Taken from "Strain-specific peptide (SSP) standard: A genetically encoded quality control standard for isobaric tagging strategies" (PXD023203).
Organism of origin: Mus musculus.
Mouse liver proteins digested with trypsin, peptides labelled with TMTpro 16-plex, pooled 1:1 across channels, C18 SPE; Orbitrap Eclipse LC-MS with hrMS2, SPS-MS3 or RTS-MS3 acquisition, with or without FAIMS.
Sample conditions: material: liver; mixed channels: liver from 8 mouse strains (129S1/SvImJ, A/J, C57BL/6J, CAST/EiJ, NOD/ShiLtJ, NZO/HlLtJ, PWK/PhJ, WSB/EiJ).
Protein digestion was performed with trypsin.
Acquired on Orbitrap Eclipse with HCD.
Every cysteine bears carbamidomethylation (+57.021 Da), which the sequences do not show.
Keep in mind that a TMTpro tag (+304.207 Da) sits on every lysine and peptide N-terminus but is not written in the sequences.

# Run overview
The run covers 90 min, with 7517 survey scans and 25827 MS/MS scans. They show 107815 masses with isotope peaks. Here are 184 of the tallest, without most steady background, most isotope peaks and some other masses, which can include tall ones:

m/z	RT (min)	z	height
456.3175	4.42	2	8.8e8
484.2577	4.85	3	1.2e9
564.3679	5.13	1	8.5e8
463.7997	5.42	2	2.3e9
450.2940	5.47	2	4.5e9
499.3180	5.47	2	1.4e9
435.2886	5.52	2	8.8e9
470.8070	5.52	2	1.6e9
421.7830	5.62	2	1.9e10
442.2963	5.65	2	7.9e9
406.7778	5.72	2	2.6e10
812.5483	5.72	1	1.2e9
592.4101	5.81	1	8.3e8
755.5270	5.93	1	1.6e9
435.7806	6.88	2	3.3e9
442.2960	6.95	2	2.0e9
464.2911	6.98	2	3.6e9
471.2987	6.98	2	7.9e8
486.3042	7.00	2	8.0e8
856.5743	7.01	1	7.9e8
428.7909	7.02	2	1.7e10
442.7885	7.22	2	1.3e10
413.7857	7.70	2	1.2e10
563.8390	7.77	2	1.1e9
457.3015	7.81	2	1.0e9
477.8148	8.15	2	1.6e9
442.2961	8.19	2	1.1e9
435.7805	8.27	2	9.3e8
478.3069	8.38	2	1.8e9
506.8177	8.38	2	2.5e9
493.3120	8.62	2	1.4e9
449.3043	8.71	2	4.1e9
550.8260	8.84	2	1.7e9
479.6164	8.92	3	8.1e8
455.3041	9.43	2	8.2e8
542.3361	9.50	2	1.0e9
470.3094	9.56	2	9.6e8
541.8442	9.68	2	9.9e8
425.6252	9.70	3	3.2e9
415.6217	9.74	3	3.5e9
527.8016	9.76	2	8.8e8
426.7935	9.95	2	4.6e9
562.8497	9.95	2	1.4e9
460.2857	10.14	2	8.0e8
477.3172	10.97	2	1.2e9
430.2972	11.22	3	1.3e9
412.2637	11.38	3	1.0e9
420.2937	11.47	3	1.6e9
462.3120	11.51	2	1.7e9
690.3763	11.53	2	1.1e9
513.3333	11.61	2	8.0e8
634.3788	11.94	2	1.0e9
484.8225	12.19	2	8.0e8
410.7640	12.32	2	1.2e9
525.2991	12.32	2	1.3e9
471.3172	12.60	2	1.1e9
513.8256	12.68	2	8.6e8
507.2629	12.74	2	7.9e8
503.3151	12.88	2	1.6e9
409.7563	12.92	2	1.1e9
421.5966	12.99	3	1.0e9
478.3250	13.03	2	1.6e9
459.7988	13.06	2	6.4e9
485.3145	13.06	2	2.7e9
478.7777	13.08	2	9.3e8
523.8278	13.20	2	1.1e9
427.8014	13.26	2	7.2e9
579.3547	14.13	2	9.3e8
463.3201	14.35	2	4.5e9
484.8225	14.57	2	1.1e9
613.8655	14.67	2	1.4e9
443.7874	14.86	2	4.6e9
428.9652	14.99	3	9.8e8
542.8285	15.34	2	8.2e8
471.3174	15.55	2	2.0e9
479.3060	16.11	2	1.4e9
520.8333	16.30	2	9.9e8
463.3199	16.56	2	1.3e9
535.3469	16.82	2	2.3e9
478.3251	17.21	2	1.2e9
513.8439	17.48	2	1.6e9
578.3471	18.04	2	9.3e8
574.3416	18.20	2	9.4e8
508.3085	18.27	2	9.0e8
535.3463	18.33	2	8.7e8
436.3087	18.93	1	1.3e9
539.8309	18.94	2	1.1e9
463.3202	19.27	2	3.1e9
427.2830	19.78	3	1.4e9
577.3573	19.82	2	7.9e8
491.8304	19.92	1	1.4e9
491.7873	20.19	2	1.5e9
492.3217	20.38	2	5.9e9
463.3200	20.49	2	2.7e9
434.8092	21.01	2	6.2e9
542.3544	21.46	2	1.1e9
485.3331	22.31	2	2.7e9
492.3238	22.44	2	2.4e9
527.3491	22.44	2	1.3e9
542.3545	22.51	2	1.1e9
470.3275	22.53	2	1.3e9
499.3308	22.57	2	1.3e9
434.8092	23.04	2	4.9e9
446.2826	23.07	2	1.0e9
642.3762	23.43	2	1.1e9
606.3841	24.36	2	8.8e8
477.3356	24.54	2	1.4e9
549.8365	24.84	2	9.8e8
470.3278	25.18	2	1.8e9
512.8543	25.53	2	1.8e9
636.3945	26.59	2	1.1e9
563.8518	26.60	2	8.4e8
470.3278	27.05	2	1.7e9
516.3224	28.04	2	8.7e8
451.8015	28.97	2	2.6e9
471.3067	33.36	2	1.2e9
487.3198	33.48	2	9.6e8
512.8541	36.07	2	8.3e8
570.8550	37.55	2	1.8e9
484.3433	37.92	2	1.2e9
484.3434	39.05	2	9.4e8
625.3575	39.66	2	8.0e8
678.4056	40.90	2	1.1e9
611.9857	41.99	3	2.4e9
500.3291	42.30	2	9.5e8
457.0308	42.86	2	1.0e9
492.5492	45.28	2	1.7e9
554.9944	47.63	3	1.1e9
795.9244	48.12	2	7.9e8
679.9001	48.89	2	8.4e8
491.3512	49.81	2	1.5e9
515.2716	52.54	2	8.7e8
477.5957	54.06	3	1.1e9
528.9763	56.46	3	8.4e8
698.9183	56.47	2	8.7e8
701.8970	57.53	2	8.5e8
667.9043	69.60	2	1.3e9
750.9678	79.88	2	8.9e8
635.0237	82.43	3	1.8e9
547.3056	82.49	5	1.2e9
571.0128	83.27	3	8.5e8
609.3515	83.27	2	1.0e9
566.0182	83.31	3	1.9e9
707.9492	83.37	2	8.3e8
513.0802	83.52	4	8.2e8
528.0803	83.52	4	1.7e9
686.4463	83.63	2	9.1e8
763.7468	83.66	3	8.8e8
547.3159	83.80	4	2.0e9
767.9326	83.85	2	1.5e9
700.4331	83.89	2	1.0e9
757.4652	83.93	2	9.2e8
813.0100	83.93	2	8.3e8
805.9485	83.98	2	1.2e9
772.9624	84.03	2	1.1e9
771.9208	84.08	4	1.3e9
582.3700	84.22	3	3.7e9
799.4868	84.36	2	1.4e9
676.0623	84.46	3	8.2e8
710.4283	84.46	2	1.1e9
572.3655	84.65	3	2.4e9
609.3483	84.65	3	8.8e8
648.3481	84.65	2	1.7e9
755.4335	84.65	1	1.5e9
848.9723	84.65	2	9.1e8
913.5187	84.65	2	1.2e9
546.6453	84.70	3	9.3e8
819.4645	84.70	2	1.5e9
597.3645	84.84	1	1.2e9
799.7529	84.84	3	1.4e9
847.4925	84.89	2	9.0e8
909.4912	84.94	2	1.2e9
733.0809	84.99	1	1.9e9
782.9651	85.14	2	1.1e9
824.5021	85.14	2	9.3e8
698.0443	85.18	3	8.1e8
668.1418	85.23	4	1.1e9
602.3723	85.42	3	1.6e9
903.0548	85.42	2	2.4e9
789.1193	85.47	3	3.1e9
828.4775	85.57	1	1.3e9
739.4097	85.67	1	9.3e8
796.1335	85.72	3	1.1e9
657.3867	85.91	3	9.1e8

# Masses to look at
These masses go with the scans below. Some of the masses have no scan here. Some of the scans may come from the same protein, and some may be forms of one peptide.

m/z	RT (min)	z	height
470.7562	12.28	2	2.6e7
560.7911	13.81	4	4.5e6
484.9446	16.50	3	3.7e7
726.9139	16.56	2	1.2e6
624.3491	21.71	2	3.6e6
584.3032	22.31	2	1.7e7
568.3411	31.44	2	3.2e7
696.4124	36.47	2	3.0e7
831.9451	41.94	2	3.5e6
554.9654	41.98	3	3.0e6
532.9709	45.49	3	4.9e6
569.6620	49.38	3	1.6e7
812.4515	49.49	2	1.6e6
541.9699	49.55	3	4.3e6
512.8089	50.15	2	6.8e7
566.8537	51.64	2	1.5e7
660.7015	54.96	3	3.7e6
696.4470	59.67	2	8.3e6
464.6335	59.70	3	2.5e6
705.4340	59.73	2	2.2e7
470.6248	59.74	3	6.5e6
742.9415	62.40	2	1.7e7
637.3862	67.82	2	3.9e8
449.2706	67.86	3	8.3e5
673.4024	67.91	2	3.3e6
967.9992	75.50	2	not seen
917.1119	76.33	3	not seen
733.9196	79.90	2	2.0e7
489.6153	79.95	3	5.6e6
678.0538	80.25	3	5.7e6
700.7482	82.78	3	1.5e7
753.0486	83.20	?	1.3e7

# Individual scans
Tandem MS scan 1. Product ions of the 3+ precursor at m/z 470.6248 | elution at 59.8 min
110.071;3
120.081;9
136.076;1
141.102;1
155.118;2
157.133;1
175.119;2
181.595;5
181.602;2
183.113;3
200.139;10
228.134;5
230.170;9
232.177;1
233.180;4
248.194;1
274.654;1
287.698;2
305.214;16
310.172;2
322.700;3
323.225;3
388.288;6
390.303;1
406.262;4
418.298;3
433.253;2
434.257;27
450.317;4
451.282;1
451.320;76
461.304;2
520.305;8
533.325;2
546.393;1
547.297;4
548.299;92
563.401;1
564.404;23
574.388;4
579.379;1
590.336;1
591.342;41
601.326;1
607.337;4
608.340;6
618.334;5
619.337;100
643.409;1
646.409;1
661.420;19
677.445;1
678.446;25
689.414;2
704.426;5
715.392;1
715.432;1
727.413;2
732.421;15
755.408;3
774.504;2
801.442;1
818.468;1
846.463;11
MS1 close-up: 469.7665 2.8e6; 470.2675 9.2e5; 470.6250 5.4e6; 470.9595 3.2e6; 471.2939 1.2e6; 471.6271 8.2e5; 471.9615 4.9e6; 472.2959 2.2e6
Rank 1: ENALNLK (secure, 99%)
Assigned peaks:
- 451.320: y1
- 564.404: y2
- 678.446: y3
- 434.257: b1
- 548.299: b2
- 619.337: b3
- 732.421: b4
- 846.463: b5
- 546.393: y2-18
- 661.420: y3-17
- 774.504: y4-17
- 601.326: b3-18
- 715.392: b4-17
- 406.262: a1
- 520.305: a2
- 591.342: a3
- 704.426: a4
- 818.468: a5
- 200.139: internal LN-28
- 228.134: internal LN
- 305.214: cleaved tag

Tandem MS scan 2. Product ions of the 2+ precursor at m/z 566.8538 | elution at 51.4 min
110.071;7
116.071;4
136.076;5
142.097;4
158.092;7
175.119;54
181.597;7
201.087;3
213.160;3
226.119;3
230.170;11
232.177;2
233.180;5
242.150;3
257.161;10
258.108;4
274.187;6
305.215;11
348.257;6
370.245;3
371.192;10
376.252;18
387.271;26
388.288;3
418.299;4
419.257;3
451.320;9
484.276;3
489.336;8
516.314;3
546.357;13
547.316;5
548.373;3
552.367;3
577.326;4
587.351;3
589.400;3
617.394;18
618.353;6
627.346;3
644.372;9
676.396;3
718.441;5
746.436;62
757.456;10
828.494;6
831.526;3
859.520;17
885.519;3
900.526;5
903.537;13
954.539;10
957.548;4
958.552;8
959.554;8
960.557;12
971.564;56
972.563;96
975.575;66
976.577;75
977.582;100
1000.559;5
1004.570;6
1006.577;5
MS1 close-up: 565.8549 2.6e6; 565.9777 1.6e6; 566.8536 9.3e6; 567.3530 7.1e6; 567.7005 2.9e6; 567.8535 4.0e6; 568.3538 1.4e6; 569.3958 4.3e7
Rank 1: ALGAEIVR (secure, 99%)
Assigned peaks:
- 175.119: y1
- 274.187: y2
- 387.271: y3
- 516.314: y4
- 587.351: y5
- 644.372: y6
- 757.456: y7
- 376.252: b1
- 489.336: b2
- 546.357: b3
- 617.394: b4
- 746.436: b5
- 859.520: b6
- 158.092: y1-17
- 257.161: y2-17
- 370.245: y3-17
- 627.346: y6-17
- 348.257: a1
- 589.400: a4
- 718.441: a5
- 831.526: a6
- 242.150: internal LGA
- 258.108: internal GAE
- 371.192: internal LGAE
- 305.215: cleaved tag

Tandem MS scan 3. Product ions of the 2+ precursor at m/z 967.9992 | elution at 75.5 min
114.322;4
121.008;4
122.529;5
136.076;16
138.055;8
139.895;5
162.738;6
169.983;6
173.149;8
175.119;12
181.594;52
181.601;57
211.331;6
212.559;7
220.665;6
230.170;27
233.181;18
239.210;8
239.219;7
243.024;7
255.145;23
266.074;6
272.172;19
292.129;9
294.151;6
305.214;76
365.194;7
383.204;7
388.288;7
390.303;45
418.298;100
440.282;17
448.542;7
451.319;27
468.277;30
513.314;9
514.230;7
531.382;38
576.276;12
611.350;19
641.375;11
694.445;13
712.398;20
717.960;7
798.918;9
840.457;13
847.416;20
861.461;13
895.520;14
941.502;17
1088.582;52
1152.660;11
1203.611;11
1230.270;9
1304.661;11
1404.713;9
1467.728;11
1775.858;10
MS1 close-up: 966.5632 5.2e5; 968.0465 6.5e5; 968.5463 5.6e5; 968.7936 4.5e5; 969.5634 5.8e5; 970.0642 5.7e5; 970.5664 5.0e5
Rank 1: YYTDLNGYQIQPR (secure, 99%)
Assigned peaks:
- 175.119: y1
- 272.172: y2
- 513.314: y4
- 641.375: y5
- 861.461: y7
- 1088.582: y9
- 1203.611: y10
- 1304.661: y11
- 1467.728: y12
- 468.277: b1
- 847.416: b4
- 255.145: y2-17
- 383.204: y3-17
- 440.282: a1
- 136.076: Y immonium
- 305.214: cleaved tag
Probably mixed in: IIYGGSVTGATCK/2 at m/z 968.05, with y1 451.319, b2 531.382, y2 611.350, b3 694.445, y3 712.398, y5 840.457, b6 895.520, y6 941.502, b9 1152.660, y11 1404.713

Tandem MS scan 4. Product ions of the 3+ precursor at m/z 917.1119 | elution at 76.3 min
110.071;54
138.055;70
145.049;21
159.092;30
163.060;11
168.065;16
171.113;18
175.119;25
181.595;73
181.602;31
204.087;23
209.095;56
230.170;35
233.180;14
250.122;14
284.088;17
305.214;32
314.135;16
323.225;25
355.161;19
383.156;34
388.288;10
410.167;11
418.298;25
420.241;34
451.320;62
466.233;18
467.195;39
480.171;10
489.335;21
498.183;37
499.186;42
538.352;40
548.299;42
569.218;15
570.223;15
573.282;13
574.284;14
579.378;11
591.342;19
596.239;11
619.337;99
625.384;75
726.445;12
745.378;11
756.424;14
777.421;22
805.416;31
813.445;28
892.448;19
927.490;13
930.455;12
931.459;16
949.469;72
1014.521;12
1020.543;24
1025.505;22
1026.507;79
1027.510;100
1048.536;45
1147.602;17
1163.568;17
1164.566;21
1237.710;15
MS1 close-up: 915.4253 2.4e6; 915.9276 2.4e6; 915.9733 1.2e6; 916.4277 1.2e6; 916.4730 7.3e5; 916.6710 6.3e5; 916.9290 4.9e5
Rank 1: DQAWSGVVGGPTDCSNGMSSK isolated at M+1 (secure, 99%)
Assigned peaks:
- 451.320: y1
- 538.352: y2
- 625.384: y3
- 756.424: y4
- 813.445: y5
- 927.490: y6
- 1014.521: y7
- 420.241: b1
- 548.299: b2
- 619.337: b3
- 805.416: b4
- 892.448: b5
- 949.469: b6
- 1048.536: b7
- 1147.602: b8
- 931.459: b6-18
- 591.342: a3
- 777.421: a4
- 1020.543: a7
- 314.135: internal PTD
- 159.092: W immonium
- 305.214: cleaved tag

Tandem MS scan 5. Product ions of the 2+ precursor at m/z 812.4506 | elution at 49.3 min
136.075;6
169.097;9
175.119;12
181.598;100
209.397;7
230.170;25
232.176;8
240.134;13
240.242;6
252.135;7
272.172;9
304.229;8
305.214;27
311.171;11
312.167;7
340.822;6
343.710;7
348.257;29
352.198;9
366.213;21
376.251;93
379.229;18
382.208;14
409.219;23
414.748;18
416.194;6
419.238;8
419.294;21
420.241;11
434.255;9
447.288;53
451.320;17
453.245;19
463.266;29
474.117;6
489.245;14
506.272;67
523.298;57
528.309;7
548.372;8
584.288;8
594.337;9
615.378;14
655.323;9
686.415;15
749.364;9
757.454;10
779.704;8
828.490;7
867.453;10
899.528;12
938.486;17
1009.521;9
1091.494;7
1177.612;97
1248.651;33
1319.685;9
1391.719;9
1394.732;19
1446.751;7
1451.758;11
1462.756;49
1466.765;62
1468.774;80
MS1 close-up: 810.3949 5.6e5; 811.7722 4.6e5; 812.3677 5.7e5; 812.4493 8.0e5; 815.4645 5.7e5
Rank 1: AAPAAAAAMAPPGPR (secure, 99%)
Assigned peaks:
- 175.119: y1
- 272.172: y2
- 523.298: y5
- 594.337: y6
- 867.453: y9
- 938.486: y10
- 1009.521: y11
- 1177.612: y13
- 1248.651: y14
- 376.251: b1
- 447.288: b2
- 615.378: b4
- 686.415: b5
- 757.454: b6
- 828.490: b7
- 899.528: b8
- 312.167: y3-17
- 409.219: y4-17
- 506.272: y5-17
- 348.257: a1
- 419.294: a2
- 169.097: internal AP
- 240.134: internal APA
- 252.135: internal PPG
- 311.171: internal APAA
- 382.208: internal PAAAA
- 453.245: internal PAAAAA
- 305.214: cleaved tag

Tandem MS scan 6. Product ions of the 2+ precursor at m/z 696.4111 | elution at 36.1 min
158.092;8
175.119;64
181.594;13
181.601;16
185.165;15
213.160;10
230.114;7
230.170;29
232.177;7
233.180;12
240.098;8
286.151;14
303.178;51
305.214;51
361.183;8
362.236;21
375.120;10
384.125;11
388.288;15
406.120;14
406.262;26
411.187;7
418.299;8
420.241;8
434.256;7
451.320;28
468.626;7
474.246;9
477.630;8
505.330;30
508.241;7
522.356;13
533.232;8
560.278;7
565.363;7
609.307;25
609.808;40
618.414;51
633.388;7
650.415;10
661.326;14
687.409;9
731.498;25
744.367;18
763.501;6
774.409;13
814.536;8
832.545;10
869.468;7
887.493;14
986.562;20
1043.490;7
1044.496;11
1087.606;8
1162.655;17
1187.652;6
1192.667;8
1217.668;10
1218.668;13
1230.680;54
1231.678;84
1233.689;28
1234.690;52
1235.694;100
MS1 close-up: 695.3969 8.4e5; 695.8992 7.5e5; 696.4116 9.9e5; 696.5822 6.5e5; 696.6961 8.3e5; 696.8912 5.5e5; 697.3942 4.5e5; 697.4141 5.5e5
Rank 1: TVIITQEQR (secure, 99%)
Assigned peaks:
- 175.119: y1
- 303.178: y2
- 560.278: y4
- 661.326: y5
- 774.409: y6
- 887.493: y7
- 986.562: y8
- 406.262: b1
- 505.330: b2
- 618.414: b3
- 731.498: b4
- 832.545: b5
- 158.092: y1-17
- 286.151: y2-17
- 814.536: b5-18
- 687.409: precursor-18^2+
- 305.214: cleaved tag

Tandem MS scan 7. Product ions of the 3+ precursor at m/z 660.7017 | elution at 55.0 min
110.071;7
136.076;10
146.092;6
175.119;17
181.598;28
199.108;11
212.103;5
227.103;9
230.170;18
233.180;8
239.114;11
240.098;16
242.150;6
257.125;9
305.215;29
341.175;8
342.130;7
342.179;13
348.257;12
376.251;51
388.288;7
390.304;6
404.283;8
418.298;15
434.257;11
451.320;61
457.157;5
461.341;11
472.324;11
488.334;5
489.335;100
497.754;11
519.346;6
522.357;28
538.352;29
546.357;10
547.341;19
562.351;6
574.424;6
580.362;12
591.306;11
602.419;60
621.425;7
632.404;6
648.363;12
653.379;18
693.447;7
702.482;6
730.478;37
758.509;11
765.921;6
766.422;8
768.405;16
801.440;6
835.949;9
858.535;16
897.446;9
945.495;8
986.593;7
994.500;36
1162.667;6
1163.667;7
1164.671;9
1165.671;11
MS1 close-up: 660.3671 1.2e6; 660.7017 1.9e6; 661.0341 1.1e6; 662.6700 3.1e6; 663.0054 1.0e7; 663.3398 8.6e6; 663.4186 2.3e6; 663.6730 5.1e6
Rank 1: ALLQQQPEDDSK (secure, 99%)
Assigned peaks:
- 451.320: y1
- 538.352: y2
- 653.379: y3
- 768.405: y4
- 897.446: y5
- 994.500: y6
- 497.754: y6^2+
- 376.251: b1
- 489.335: b2
- 602.419: b3
- 730.478: b4
- 858.535: b5
- 986.593: b6
- 348.257: a1
- 461.341: a2
- 574.424: a3
- 702.482: a4
- 199.108: internal PE-28
- 227.103: internal PE
- 242.150: internal LQ
- 257.125: internal QQ
- 342.130: internal PED
- 457.157: internal PEDD
- 305.215: cleaved tag

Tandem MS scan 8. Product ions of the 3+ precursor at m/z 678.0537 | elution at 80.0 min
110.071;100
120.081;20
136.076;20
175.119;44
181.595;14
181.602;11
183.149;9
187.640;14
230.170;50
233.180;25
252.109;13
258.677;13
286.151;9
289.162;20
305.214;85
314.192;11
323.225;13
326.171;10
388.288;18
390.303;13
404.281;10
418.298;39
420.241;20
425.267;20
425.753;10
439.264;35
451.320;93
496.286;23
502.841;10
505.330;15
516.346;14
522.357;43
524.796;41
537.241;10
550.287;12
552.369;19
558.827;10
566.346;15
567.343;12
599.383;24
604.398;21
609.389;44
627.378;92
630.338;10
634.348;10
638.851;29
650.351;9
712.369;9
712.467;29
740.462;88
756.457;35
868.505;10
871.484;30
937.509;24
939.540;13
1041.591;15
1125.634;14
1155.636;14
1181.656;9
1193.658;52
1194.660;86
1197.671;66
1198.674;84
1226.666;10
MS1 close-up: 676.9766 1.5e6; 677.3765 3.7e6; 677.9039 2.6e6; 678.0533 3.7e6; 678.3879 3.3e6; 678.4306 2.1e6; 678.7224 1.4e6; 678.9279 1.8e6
Rank 1: PPQLHNGLDFSAK (secure, 99%)
Assigned peaks:
- 451.320: y1
- 522.357: y2
- 609.389: y3
- 756.457: y4
- 871.484: y5
- 1041.591: y7
- 1155.636: y8
- 627.378: b3
- 740.462: b4
- 439.264: b5^2+
- 496.286: b6^2+
- 524.796: b7^2+
- 638.851: b9^2+
- 505.330: y2-17
- 630.338: b9-17^2+
- 599.383: a3
- 712.467: a4
- 252.109: internal HN
- 110.071: H immonium
- 120.081: F immonium
- 305.214: cleaved tag

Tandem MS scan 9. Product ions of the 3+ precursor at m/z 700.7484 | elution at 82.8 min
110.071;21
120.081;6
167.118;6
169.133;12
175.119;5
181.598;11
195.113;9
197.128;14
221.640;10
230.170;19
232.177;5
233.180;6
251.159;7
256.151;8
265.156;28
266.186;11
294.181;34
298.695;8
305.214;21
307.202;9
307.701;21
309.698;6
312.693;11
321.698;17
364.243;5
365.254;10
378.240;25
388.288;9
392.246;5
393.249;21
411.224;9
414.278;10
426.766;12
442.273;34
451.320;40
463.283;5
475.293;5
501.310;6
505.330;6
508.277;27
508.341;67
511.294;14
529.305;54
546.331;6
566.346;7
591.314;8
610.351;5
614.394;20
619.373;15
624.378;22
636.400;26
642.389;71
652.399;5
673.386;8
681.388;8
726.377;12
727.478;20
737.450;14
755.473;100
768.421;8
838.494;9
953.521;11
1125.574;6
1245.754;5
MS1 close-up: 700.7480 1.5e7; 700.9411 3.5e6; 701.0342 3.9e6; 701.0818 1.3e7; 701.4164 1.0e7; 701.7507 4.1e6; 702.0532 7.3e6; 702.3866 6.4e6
Rank 1: HSLLPPVVDTTQGK (secure, 99%)
Assigned peaks:
- 451.320: y1
- 508.341: y2
- 636.400: y3
- 737.450: y4
- 838.494: y5
- 953.521: y6
- 673.386: y10^2+
- 442.273: b1
- 221.640: b1^2+
- 529.305: b2
- 265.156: b2^2+
- 642.389: b3
- 321.698: b3^2+
- 755.473: b4
- 378.240: b4^2+
- 426.766: b5^2+
- 475.293: b6^2+
- 619.373: y3-17
- 511.294: b2-18
- 256.151: b2-18^2+
- 624.378: b3-18
- 312.693: b3-18^2+
- 414.278: a1
- 501.310: a2
- 614.394: a3
- 727.478: a4
- 167.118: internal PP-28
- 169.133: internal PV-28
- 195.113: internal PP
- 197.128: internal PV
- 294.181: internal PPV
- 393.249: internal PPVV
- 411.224: internal PVVD
- 508.277: internal PPVVD
- 110.071: H immonium
- 305.214: cleaved tag

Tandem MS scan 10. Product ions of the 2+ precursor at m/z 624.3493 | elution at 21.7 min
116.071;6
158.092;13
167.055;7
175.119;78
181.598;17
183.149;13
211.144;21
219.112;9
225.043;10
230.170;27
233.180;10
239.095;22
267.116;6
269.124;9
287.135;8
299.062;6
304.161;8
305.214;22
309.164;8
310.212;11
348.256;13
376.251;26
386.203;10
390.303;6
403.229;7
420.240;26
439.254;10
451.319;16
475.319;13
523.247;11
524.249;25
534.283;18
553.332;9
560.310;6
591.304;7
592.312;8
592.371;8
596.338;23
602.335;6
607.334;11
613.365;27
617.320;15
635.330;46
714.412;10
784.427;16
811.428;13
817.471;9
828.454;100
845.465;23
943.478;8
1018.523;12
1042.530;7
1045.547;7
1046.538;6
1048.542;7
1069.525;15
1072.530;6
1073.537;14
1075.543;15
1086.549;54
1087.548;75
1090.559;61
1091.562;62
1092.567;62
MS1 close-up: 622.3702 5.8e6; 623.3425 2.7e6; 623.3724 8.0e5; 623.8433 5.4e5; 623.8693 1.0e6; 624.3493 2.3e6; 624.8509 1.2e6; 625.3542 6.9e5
Rank 1: DNTPLVER (secure, 99%)
Assigned peaks:
- 175.119: y1
- 304.161: y2
- 403.229: y3
- 613.365: y5
- 714.412: y6
- 828.454: y7
- 420.240: b1
- 534.283: b2
- 635.330: b3
- 845.465: b5
- 158.092: y1-17
- 287.135: y2-17
- 386.203: y3-17
- 596.338: y5-17
- 811.428: y7-17
- 617.320: b3-18
- 607.334: a3
- 817.471: a5
- 310.212: internal PLV
- 439.254: internal PLVE
- 305.214: cleaved tag

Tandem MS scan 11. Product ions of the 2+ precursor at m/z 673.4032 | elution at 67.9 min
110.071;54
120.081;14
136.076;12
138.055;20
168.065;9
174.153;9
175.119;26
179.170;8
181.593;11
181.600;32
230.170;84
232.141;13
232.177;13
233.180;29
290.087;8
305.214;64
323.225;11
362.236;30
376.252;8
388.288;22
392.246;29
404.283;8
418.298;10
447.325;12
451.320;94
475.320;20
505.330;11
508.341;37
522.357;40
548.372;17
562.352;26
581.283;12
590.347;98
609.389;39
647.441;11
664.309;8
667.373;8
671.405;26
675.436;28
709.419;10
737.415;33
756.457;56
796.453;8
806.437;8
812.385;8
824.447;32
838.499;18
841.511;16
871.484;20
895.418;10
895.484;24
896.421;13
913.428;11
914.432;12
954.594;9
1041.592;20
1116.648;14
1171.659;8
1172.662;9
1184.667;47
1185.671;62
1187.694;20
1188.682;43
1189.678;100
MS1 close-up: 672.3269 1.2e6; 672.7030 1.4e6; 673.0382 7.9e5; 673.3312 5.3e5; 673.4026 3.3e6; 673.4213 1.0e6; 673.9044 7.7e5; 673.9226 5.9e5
Compared with scan 8, the neutral mass is about 686.35 Da lighter. The peaks in common include that scan's y1, y2, y3, y4 and y5.
Rank 1: GLDFSAK (secure, 99%)
Assigned peaks:
- 451.320: y1
- 522.357: y2
- 609.389: y3
- 756.457: y4
- 871.484: y5
- 362.236: b1
- 475.320: b2
- 590.347: b3
- 737.415: b4
- 824.447: b5
- 895.484: b6
- 505.330: y2-17
- 806.437: b5-18
- 447.325: a2
- 562.352: a3
- 709.419: a4
- 796.453: a5
- 120.081: F immonium
- 305.214: cleaved tag

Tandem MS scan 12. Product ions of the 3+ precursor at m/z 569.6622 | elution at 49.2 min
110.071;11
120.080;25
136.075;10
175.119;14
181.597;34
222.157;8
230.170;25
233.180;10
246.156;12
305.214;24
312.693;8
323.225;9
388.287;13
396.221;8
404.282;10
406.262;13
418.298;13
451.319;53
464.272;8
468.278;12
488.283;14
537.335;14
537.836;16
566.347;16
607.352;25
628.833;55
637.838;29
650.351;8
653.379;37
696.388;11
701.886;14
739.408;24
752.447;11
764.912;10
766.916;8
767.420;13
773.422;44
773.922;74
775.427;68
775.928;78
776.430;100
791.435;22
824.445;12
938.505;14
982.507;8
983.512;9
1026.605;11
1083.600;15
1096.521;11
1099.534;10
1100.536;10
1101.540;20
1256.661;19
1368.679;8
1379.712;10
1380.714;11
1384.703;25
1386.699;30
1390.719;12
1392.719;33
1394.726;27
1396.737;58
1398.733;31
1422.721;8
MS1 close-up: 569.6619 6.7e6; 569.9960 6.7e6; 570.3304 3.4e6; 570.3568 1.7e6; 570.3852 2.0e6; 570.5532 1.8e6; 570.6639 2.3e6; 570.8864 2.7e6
Rank 1: YRPSFVSDK (secure, 99%)
Assigned peaks:
- 451.319: y1
- 566.347: y2
- 653.379: y3
- 752.447: y4
- 1083.600: y7
- 468.278: b1
- 312.693: b2^2+
- 1256.661: b8
- 628.833: b8^2+
- 607.352: b2-17
- 791.435: b4-17
- 396.221: b4-17^2+
- 938.505: b5-17
- 120.080: F immonium
- 136.075: Y immonium
- 305.214: cleaved tag

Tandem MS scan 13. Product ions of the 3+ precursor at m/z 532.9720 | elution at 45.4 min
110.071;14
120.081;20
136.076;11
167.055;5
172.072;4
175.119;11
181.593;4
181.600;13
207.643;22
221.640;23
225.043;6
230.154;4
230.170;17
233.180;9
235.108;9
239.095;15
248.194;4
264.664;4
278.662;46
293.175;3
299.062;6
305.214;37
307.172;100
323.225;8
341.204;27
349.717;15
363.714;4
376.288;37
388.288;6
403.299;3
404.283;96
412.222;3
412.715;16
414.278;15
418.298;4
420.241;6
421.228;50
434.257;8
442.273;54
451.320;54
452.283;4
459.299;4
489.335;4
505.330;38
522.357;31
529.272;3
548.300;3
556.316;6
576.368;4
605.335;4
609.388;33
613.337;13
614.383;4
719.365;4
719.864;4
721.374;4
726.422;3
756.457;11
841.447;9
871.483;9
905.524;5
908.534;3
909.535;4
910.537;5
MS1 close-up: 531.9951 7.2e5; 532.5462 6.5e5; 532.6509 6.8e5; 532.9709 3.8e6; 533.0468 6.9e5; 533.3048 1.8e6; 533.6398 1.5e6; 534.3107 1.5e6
Compared with scan 11, this peptide measures about 251.10 Da heavier. The peaks in common include scan 11's y1, y2, y3, y4 and y5. Shifted by that mass: that scan's b1 to 613.337 (b3 here), b2 to 726.422 (b4 here), b3 to 841.447 (b5 here).
Rank 1: HNGLDFSAK (secure, 99%)
Assigned peaks:
- 451.320: y1
- 522.357: y2
- 609.388: y3
- 756.457: y4
- 871.483: y5
- 442.273: b1
- 221.640: b1^2+
- 556.316: b2
- 278.662: b2^2+
- 613.337: b3
- 307.172: b3^2+
- 726.422: b4
- 363.714: b4^2+
- 841.447: b5
- 421.228: b5^2+
- 505.330: y2-17
- 412.222: b5-18^2+
- 412.715: b5-17^2+
- 529.272: b7-18^2+
- 414.278: a1
- 172.072: internal NG
- 235.108: internal FS
- 110.071: H immonium
- 120.081: F immonium
- 305.214: cleaved tag

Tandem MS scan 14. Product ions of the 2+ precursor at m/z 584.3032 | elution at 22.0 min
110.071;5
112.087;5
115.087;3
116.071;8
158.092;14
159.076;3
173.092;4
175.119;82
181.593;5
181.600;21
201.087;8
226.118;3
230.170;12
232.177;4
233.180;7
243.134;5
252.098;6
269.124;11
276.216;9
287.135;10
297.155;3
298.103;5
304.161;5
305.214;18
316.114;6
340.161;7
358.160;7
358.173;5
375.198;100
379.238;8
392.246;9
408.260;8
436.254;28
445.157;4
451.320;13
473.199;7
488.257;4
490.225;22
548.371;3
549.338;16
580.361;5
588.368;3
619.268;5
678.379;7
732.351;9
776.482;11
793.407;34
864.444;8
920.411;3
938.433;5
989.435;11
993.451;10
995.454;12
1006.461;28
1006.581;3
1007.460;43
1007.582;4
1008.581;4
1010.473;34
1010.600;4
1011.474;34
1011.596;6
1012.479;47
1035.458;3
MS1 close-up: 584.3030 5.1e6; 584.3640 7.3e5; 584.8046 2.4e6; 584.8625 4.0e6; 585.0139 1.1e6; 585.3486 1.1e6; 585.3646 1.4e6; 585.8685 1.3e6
Rank 1: MIEDAER (secure, 99%)
Assigned peaks:
- 175.119: y1
- 304.161: y2
- 375.198: y3
- 490.225: y4
- 619.268: y5
- 732.351: y6
- 436.254: b1
- 549.338: b2
- 678.379: b3
- 793.407: b4
- 864.444: b5
- 158.092: y1-17
- 287.135: y2-17
- 358.173: y3-17
- 473.199: y4-17
- 408.260: a1
- 173.092: internal AE-28
- 201.087: internal AE
- 243.134: internal IE
- 298.103: internal EDA-18
- 316.114: internal EDA
- 358.160: internal IED
- 445.157: internal EDAE
- 112.087: R-17 immonium
- 305.214: cleaved tag

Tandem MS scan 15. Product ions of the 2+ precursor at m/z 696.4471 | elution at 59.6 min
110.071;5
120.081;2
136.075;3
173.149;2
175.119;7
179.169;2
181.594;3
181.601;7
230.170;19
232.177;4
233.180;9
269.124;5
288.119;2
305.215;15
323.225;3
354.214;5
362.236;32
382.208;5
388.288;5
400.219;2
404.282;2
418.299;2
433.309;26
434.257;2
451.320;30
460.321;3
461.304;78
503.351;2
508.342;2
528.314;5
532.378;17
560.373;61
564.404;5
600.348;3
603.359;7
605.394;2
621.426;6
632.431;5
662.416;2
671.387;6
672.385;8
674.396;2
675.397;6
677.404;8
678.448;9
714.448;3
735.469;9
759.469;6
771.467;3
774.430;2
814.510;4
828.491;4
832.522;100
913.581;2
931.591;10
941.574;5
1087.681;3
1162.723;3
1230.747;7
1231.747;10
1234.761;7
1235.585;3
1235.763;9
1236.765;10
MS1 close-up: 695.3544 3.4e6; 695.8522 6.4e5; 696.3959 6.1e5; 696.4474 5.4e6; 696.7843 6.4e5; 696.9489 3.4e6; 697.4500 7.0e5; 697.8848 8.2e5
Rank 1: GVVPGGGLK (secure, 99%)
Assigned peaks:
- 451.320: y1
- 564.404: y2
- 621.426: y3
- 678.448: y4
- 735.469: y5
- 832.522: y6
- 931.591: y7
- 362.236: b1
- 461.304: b2
- 560.373: b3
- 714.448: b5
- 771.467: b6
- 828.491: b7
- 941.574: b8
- 433.309: a2
- 532.378: a3
- 913.581: a8
- 269.124: internal PGGG
- 382.208: internal PGGGL
- 305.215: cleaved tag

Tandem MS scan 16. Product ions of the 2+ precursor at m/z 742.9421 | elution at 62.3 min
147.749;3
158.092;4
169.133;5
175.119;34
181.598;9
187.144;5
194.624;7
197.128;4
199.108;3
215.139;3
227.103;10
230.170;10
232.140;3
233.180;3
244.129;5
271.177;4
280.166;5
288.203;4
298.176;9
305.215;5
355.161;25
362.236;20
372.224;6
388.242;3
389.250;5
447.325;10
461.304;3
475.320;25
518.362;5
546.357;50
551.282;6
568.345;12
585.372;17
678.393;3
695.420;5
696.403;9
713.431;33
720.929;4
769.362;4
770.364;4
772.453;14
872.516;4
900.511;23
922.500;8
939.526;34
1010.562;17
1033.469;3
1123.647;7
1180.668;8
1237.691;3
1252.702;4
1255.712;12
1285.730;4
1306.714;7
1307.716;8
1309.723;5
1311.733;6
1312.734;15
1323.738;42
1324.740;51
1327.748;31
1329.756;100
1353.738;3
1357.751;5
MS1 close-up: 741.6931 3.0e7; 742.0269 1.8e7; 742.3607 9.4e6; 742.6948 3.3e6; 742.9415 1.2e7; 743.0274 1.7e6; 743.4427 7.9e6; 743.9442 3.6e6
Rank 1: GLAPEQPVTLR (secure, 99%)
Assigned peaks:
- 175.119: y1
- 288.203: y2
- 389.250: y3
- 585.372: y5
- 713.431: y6
- 939.526: y8
- 1010.562: y9
- 1123.647: y10
- 362.236: b1
- 475.320: b2
- 546.357: b3
- 772.453: b5
- 900.511: b6
- 158.092: y1-17
- 271.177: y2-17
- 372.224: y3-17
- 568.345: y5-17
- 695.420: y6-18
- 696.403: y6-17
- 922.500: y8-17
- 447.325: a2
- 518.362: a3
- 872.516: a6
- 169.133: internal PV-28
- 187.144: internal TL-28
- 197.128: internal PV
- 199.108: internal PE-28
- 215.139: internal TL
- 227.103: internal PE
- 280.166: internal PVT-18
- 298.176: internal PVT
- 355.161: internal PEQ
- 551.282: internal PEQPV
- 305.215: cleaved tag

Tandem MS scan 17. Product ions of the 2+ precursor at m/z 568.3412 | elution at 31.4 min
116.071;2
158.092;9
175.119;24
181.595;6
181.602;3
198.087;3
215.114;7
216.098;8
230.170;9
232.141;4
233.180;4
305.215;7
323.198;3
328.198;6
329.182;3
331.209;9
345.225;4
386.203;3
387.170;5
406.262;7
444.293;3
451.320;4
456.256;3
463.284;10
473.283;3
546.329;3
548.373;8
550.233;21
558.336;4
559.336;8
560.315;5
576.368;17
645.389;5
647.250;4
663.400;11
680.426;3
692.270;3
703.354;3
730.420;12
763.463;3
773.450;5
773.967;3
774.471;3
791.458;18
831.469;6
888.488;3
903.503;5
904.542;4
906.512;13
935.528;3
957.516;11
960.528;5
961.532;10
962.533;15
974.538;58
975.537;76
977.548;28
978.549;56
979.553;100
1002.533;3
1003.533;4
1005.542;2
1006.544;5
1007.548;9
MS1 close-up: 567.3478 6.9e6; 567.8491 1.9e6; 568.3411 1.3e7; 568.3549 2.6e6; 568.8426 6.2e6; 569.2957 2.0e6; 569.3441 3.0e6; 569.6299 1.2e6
Rank 1: TGLSQLGR (secure, 99%)
Assigned peaks:
- 175.119: y1
- 232.141: y2
- 345.225: y3
- 473.283: y4
- 560.315: y5
- 730.420: y7
- 406.262: b1
- 463.284: b2
- 576.368: b3
- 663.400: b4
- 791.458: b5
- 904.542: b6
- 158.092: y1-17
- 215.114: y2-17
- 328.198: y3-17
- 456.256: y4-17
- 645.389: b4-18
- 773.450: b5-18
- 548.373: a3
- 763.463: a5
- 559.336: precursor-18^2+
- 329.182: internal LSQ
- 386.203: internal GLSQ
- 305.215: cleaved tag

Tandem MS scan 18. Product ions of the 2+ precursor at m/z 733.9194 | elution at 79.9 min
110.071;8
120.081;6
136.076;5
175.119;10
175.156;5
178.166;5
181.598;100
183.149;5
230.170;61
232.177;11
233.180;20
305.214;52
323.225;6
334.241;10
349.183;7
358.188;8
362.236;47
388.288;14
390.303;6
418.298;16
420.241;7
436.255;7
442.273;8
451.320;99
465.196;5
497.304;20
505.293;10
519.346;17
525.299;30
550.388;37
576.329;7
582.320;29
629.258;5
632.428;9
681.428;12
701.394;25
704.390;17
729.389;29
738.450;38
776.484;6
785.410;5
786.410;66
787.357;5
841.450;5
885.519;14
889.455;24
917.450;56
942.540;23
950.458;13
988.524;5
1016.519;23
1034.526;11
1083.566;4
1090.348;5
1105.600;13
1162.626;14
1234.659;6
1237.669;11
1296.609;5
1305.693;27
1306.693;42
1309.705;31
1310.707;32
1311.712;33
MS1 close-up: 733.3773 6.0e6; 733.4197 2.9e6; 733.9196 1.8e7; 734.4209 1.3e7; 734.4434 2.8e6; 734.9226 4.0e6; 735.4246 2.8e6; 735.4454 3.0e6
Rank 1: GYGFGMVK (secure, 99%)
Assigned peaks:
- 451.320: y1
- 550.388: y2
- 681.428: y3
- 738.450: y4
- 885.519: y5
- 942.540: y6
- 1105.600: y7
- 362.236: b1
- 525.299: b2
- 582.320: b3
- 729.389: b4
- 786.410: b5
- 917.450: b6
- 1016.519: b7
- 334.241: a1
- 497.304: a2
- 701.394: a4
- 889.455: a6
- 988.524: a7
- 120.081: F immonium
- 136.076: Y immonium
- 305.214: cleaved tag

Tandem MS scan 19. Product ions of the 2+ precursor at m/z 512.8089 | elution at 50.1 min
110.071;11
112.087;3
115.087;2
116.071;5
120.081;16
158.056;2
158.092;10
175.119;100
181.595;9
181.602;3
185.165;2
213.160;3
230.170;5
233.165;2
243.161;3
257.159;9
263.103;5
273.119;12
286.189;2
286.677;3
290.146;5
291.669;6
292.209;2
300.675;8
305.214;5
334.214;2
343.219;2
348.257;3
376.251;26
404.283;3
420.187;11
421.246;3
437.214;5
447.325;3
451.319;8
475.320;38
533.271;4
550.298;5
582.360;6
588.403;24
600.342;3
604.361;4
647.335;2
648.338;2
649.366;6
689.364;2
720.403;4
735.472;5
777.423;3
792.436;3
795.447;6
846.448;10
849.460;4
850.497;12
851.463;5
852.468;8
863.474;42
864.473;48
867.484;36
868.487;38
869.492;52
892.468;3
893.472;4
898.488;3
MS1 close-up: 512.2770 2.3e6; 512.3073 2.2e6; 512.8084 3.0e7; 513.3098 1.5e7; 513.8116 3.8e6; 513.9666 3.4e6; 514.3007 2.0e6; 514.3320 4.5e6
Rank 1: unknown

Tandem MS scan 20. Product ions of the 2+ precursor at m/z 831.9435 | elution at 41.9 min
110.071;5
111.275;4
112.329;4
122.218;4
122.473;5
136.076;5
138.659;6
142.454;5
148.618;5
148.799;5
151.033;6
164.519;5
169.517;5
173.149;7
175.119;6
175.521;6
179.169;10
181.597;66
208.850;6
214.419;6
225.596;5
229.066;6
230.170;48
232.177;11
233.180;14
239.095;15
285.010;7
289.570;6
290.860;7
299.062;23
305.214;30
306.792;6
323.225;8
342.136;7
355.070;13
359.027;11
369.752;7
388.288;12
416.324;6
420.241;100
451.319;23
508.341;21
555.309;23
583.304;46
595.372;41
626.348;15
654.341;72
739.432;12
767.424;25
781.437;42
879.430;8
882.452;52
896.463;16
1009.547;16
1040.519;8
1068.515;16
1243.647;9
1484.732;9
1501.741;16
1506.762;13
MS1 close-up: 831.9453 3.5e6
Rank 1: DYALDGESGK (secure, 99%)
Assigned peaks:
- 451.319: y1
- 508.341: y2
- 595.372: y3
- 781.437: y5
- 896.463: y6
- 1009.547: y7
- 1243.647: y9
- 420.241: b1
- 583.304: b2
- 654.341: b3
- 767.424: b4
- 882.452: b5
- 1068.515: b7
- 879.430: y6-17
- 555.309: a2
- 626.348: a3
- 739.432: a4
- 1040.519: a7
- 136.076: Y immonium
- 305.214: cleaved tag

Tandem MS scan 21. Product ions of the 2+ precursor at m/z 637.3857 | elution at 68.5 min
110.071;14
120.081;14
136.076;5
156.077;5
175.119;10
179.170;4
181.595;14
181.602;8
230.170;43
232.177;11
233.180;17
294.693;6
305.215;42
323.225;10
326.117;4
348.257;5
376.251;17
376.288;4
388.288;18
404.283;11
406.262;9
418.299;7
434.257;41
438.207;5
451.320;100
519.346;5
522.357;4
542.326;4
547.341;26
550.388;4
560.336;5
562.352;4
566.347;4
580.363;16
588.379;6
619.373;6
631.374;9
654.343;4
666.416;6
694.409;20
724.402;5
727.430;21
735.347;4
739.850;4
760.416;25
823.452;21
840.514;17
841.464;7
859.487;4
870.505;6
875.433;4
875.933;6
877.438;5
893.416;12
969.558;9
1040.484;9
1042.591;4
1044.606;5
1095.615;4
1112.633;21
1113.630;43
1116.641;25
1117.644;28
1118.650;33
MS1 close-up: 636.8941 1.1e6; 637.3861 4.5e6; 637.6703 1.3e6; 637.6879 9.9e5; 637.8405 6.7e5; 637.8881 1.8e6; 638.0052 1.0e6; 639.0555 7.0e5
Rank 1: unidentified

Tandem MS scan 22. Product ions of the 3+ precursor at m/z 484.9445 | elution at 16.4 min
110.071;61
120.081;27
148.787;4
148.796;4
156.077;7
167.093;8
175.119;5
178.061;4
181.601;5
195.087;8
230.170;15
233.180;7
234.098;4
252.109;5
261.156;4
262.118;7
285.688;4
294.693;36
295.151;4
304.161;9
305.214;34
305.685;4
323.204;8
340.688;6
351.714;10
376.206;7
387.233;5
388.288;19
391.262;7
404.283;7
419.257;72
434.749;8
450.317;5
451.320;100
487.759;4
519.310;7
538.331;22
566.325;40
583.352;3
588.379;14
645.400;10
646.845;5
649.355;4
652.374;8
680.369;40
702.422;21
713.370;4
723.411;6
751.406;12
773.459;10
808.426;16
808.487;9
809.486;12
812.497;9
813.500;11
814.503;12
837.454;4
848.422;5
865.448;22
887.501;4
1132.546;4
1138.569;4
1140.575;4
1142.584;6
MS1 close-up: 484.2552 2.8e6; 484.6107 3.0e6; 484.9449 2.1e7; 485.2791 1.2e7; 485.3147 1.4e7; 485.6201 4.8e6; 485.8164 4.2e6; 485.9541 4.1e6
Rank 1: NFNAGGHK (secure, 99%)
Assigned peaks:
- 451.320: y1
- 588.379: y2
- 294.693: y2^2+
- 645.400: y3
- 323.204: y3^2+
- 702.422: y4
- 351.714: y4^2+
- 773.459: y5
- 387.233: y5^2+
- 887.501: y6
- 419.257: b1
- 566.325: b2
- 680.369: b3
- 751.406: b4
- 808.426: b5
- 865.448: b6
- 848.422: b6-17
- 391.262: a1
- 538.331: a2
- 652.374: a3
- 723.411: a4
- 837.454: a6
- 167.093: internal GH-28
- 195.087: internal GH
- 252.109: internal GGH
- 262.118: internal FN
- 110.071: H immonium
- 120.081: F immonium
- 305.214: cleaved tag

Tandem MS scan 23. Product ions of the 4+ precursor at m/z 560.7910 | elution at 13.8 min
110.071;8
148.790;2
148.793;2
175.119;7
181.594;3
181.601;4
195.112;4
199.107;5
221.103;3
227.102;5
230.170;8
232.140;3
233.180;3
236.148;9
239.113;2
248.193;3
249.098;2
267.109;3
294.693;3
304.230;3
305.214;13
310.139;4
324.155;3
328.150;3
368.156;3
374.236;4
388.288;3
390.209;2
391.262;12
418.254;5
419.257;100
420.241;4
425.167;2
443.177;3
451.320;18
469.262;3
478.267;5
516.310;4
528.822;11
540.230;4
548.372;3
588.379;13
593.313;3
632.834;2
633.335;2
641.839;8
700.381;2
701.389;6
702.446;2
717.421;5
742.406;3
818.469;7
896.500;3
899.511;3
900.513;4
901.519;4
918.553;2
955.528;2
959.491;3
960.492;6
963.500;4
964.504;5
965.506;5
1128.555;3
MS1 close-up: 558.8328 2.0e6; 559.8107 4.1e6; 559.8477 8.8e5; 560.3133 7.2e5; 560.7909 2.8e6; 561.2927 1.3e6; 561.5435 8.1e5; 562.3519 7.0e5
Rank 1: NPPETDPTEHTEHK (secure, 99%)
Assigned peaks:
- 451.320: y1
- 588.379: y2
- 294.693: y2^2+
- 717.421: y3
- 818.469: y4
- 955.528: y5
- 478.267: y5^2+
- 593.313: y7^2+
- 641.839: y8^2+
- 419.257: b1
- 516.310: b2
- 742.406: b4
- 469.262: y5-18^2+
- 632.834: y8-18^2+
- 391.262: a1
- 195.112: internal PP
- 199.107: internal PT
- 221.103: internal HT-18
- 227.102: internal PE
- 239.113: internal HT
- 249.098: internal EH-18
- 267.109: internal EH
- 310.139: internal PET-18
- 324.155: internal PPE
- 328.150: internal PET
- 368.156: internal TEH
- 443.177: internal PETD
- 540.230: internal PPETD
- 110.071: H immonium
- 305.214: cleaved tag
- 633.335: y8-18^2+ iso1

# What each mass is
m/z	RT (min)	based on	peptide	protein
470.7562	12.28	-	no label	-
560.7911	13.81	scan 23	NPPETDPTEHTEHK	Ces1c
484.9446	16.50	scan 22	NFNAGGHK	Vdac3
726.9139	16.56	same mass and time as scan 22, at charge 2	NFNAGGHK	Vdac3
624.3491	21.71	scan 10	DNTPLVER	Srp68
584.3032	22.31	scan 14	MIEDAER	Cbs
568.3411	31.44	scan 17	TGLSQLGR	Pck1
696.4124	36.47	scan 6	TVIITQEQR	Pck1
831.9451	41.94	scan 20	DYALDGESGK	Srp68
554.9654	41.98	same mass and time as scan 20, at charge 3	DYALDGESGK	Srp68
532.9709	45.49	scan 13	HNGLDFSAK	Pck1
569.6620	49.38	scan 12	YRPSFVSDK	Ces1c
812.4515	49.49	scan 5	AAPAAAAAMAPPGPR	Dlat
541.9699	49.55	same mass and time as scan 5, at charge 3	AAPAAAAAMAPPGPR	Dlat
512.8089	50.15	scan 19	no label	-
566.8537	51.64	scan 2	ALGAEIVR	Cbs
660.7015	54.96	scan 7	ALLQQQPEDDSK	Srp68
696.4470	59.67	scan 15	GVVPGGGLK	Eif3j1 (or a close relative)
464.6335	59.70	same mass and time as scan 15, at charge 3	GVVPGGGLK	Eif3j1 (or a close relative)
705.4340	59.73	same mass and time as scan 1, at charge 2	ENALNLK	Pck1
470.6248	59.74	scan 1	ENALNLK	Pck1
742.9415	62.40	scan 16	GLAPEQPVTLR	Acot2 (or a close relative)
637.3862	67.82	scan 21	no label	-
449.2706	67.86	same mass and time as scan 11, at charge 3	GLDFSAK	Pck1
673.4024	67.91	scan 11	GLDFSAK	Pck1
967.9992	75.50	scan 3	YYTDLNGYQIQPR	Man2a1
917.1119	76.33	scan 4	DQAWSGVVGGPTDCSNGMSSK isolated at M+1	Cbs
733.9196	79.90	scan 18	GYGFGMVK	Vdac3
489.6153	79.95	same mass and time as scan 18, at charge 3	GYGFGMVK	Vdac3
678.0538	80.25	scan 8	PPQLHNGLDFSAK	Pck1
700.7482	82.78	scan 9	HSLLPPVVDTTQGK	Ces1c
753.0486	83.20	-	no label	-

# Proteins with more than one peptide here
- Scans 1, 6, 8, 11, 13 and 17: 6 peptides of Phosphoenolpyruvate carboxykinase, cytosolic [GTP] (Pck1, Q9Z2V4). These scans cover residues 2-14, 92-100, 108-115 and 561-567 of its 622 residues.
- Scans 2, 4 and 14: 3 peptides of Cystathionine beta-synthase (Cbs, Q91WT9). These scans cover residues 123-129, 180-187 and 516-536 of its 561 residues.
- Scans 7, 10 and 20: 3 peptides of Signal recognition particle subunit SRP68 (Srp68, Q8BMA6). These scans cover residues 362-371, 404-415 and 548-555 of its 625 residues.
- Scans 9, 12 and 23: 3 peptides of Carboxylesterase 1C (Ces1c, P23953). These scans cover residues 19-32, 438-446 and 541-554 of its 554 residues.
- Scans 18 and 22: 2 peptides of Non-selective voltage-gated ion channel VDAC3 (Vdac3, Q60931). These scans cover residues 21-28 and 267-274 of its 283 residues.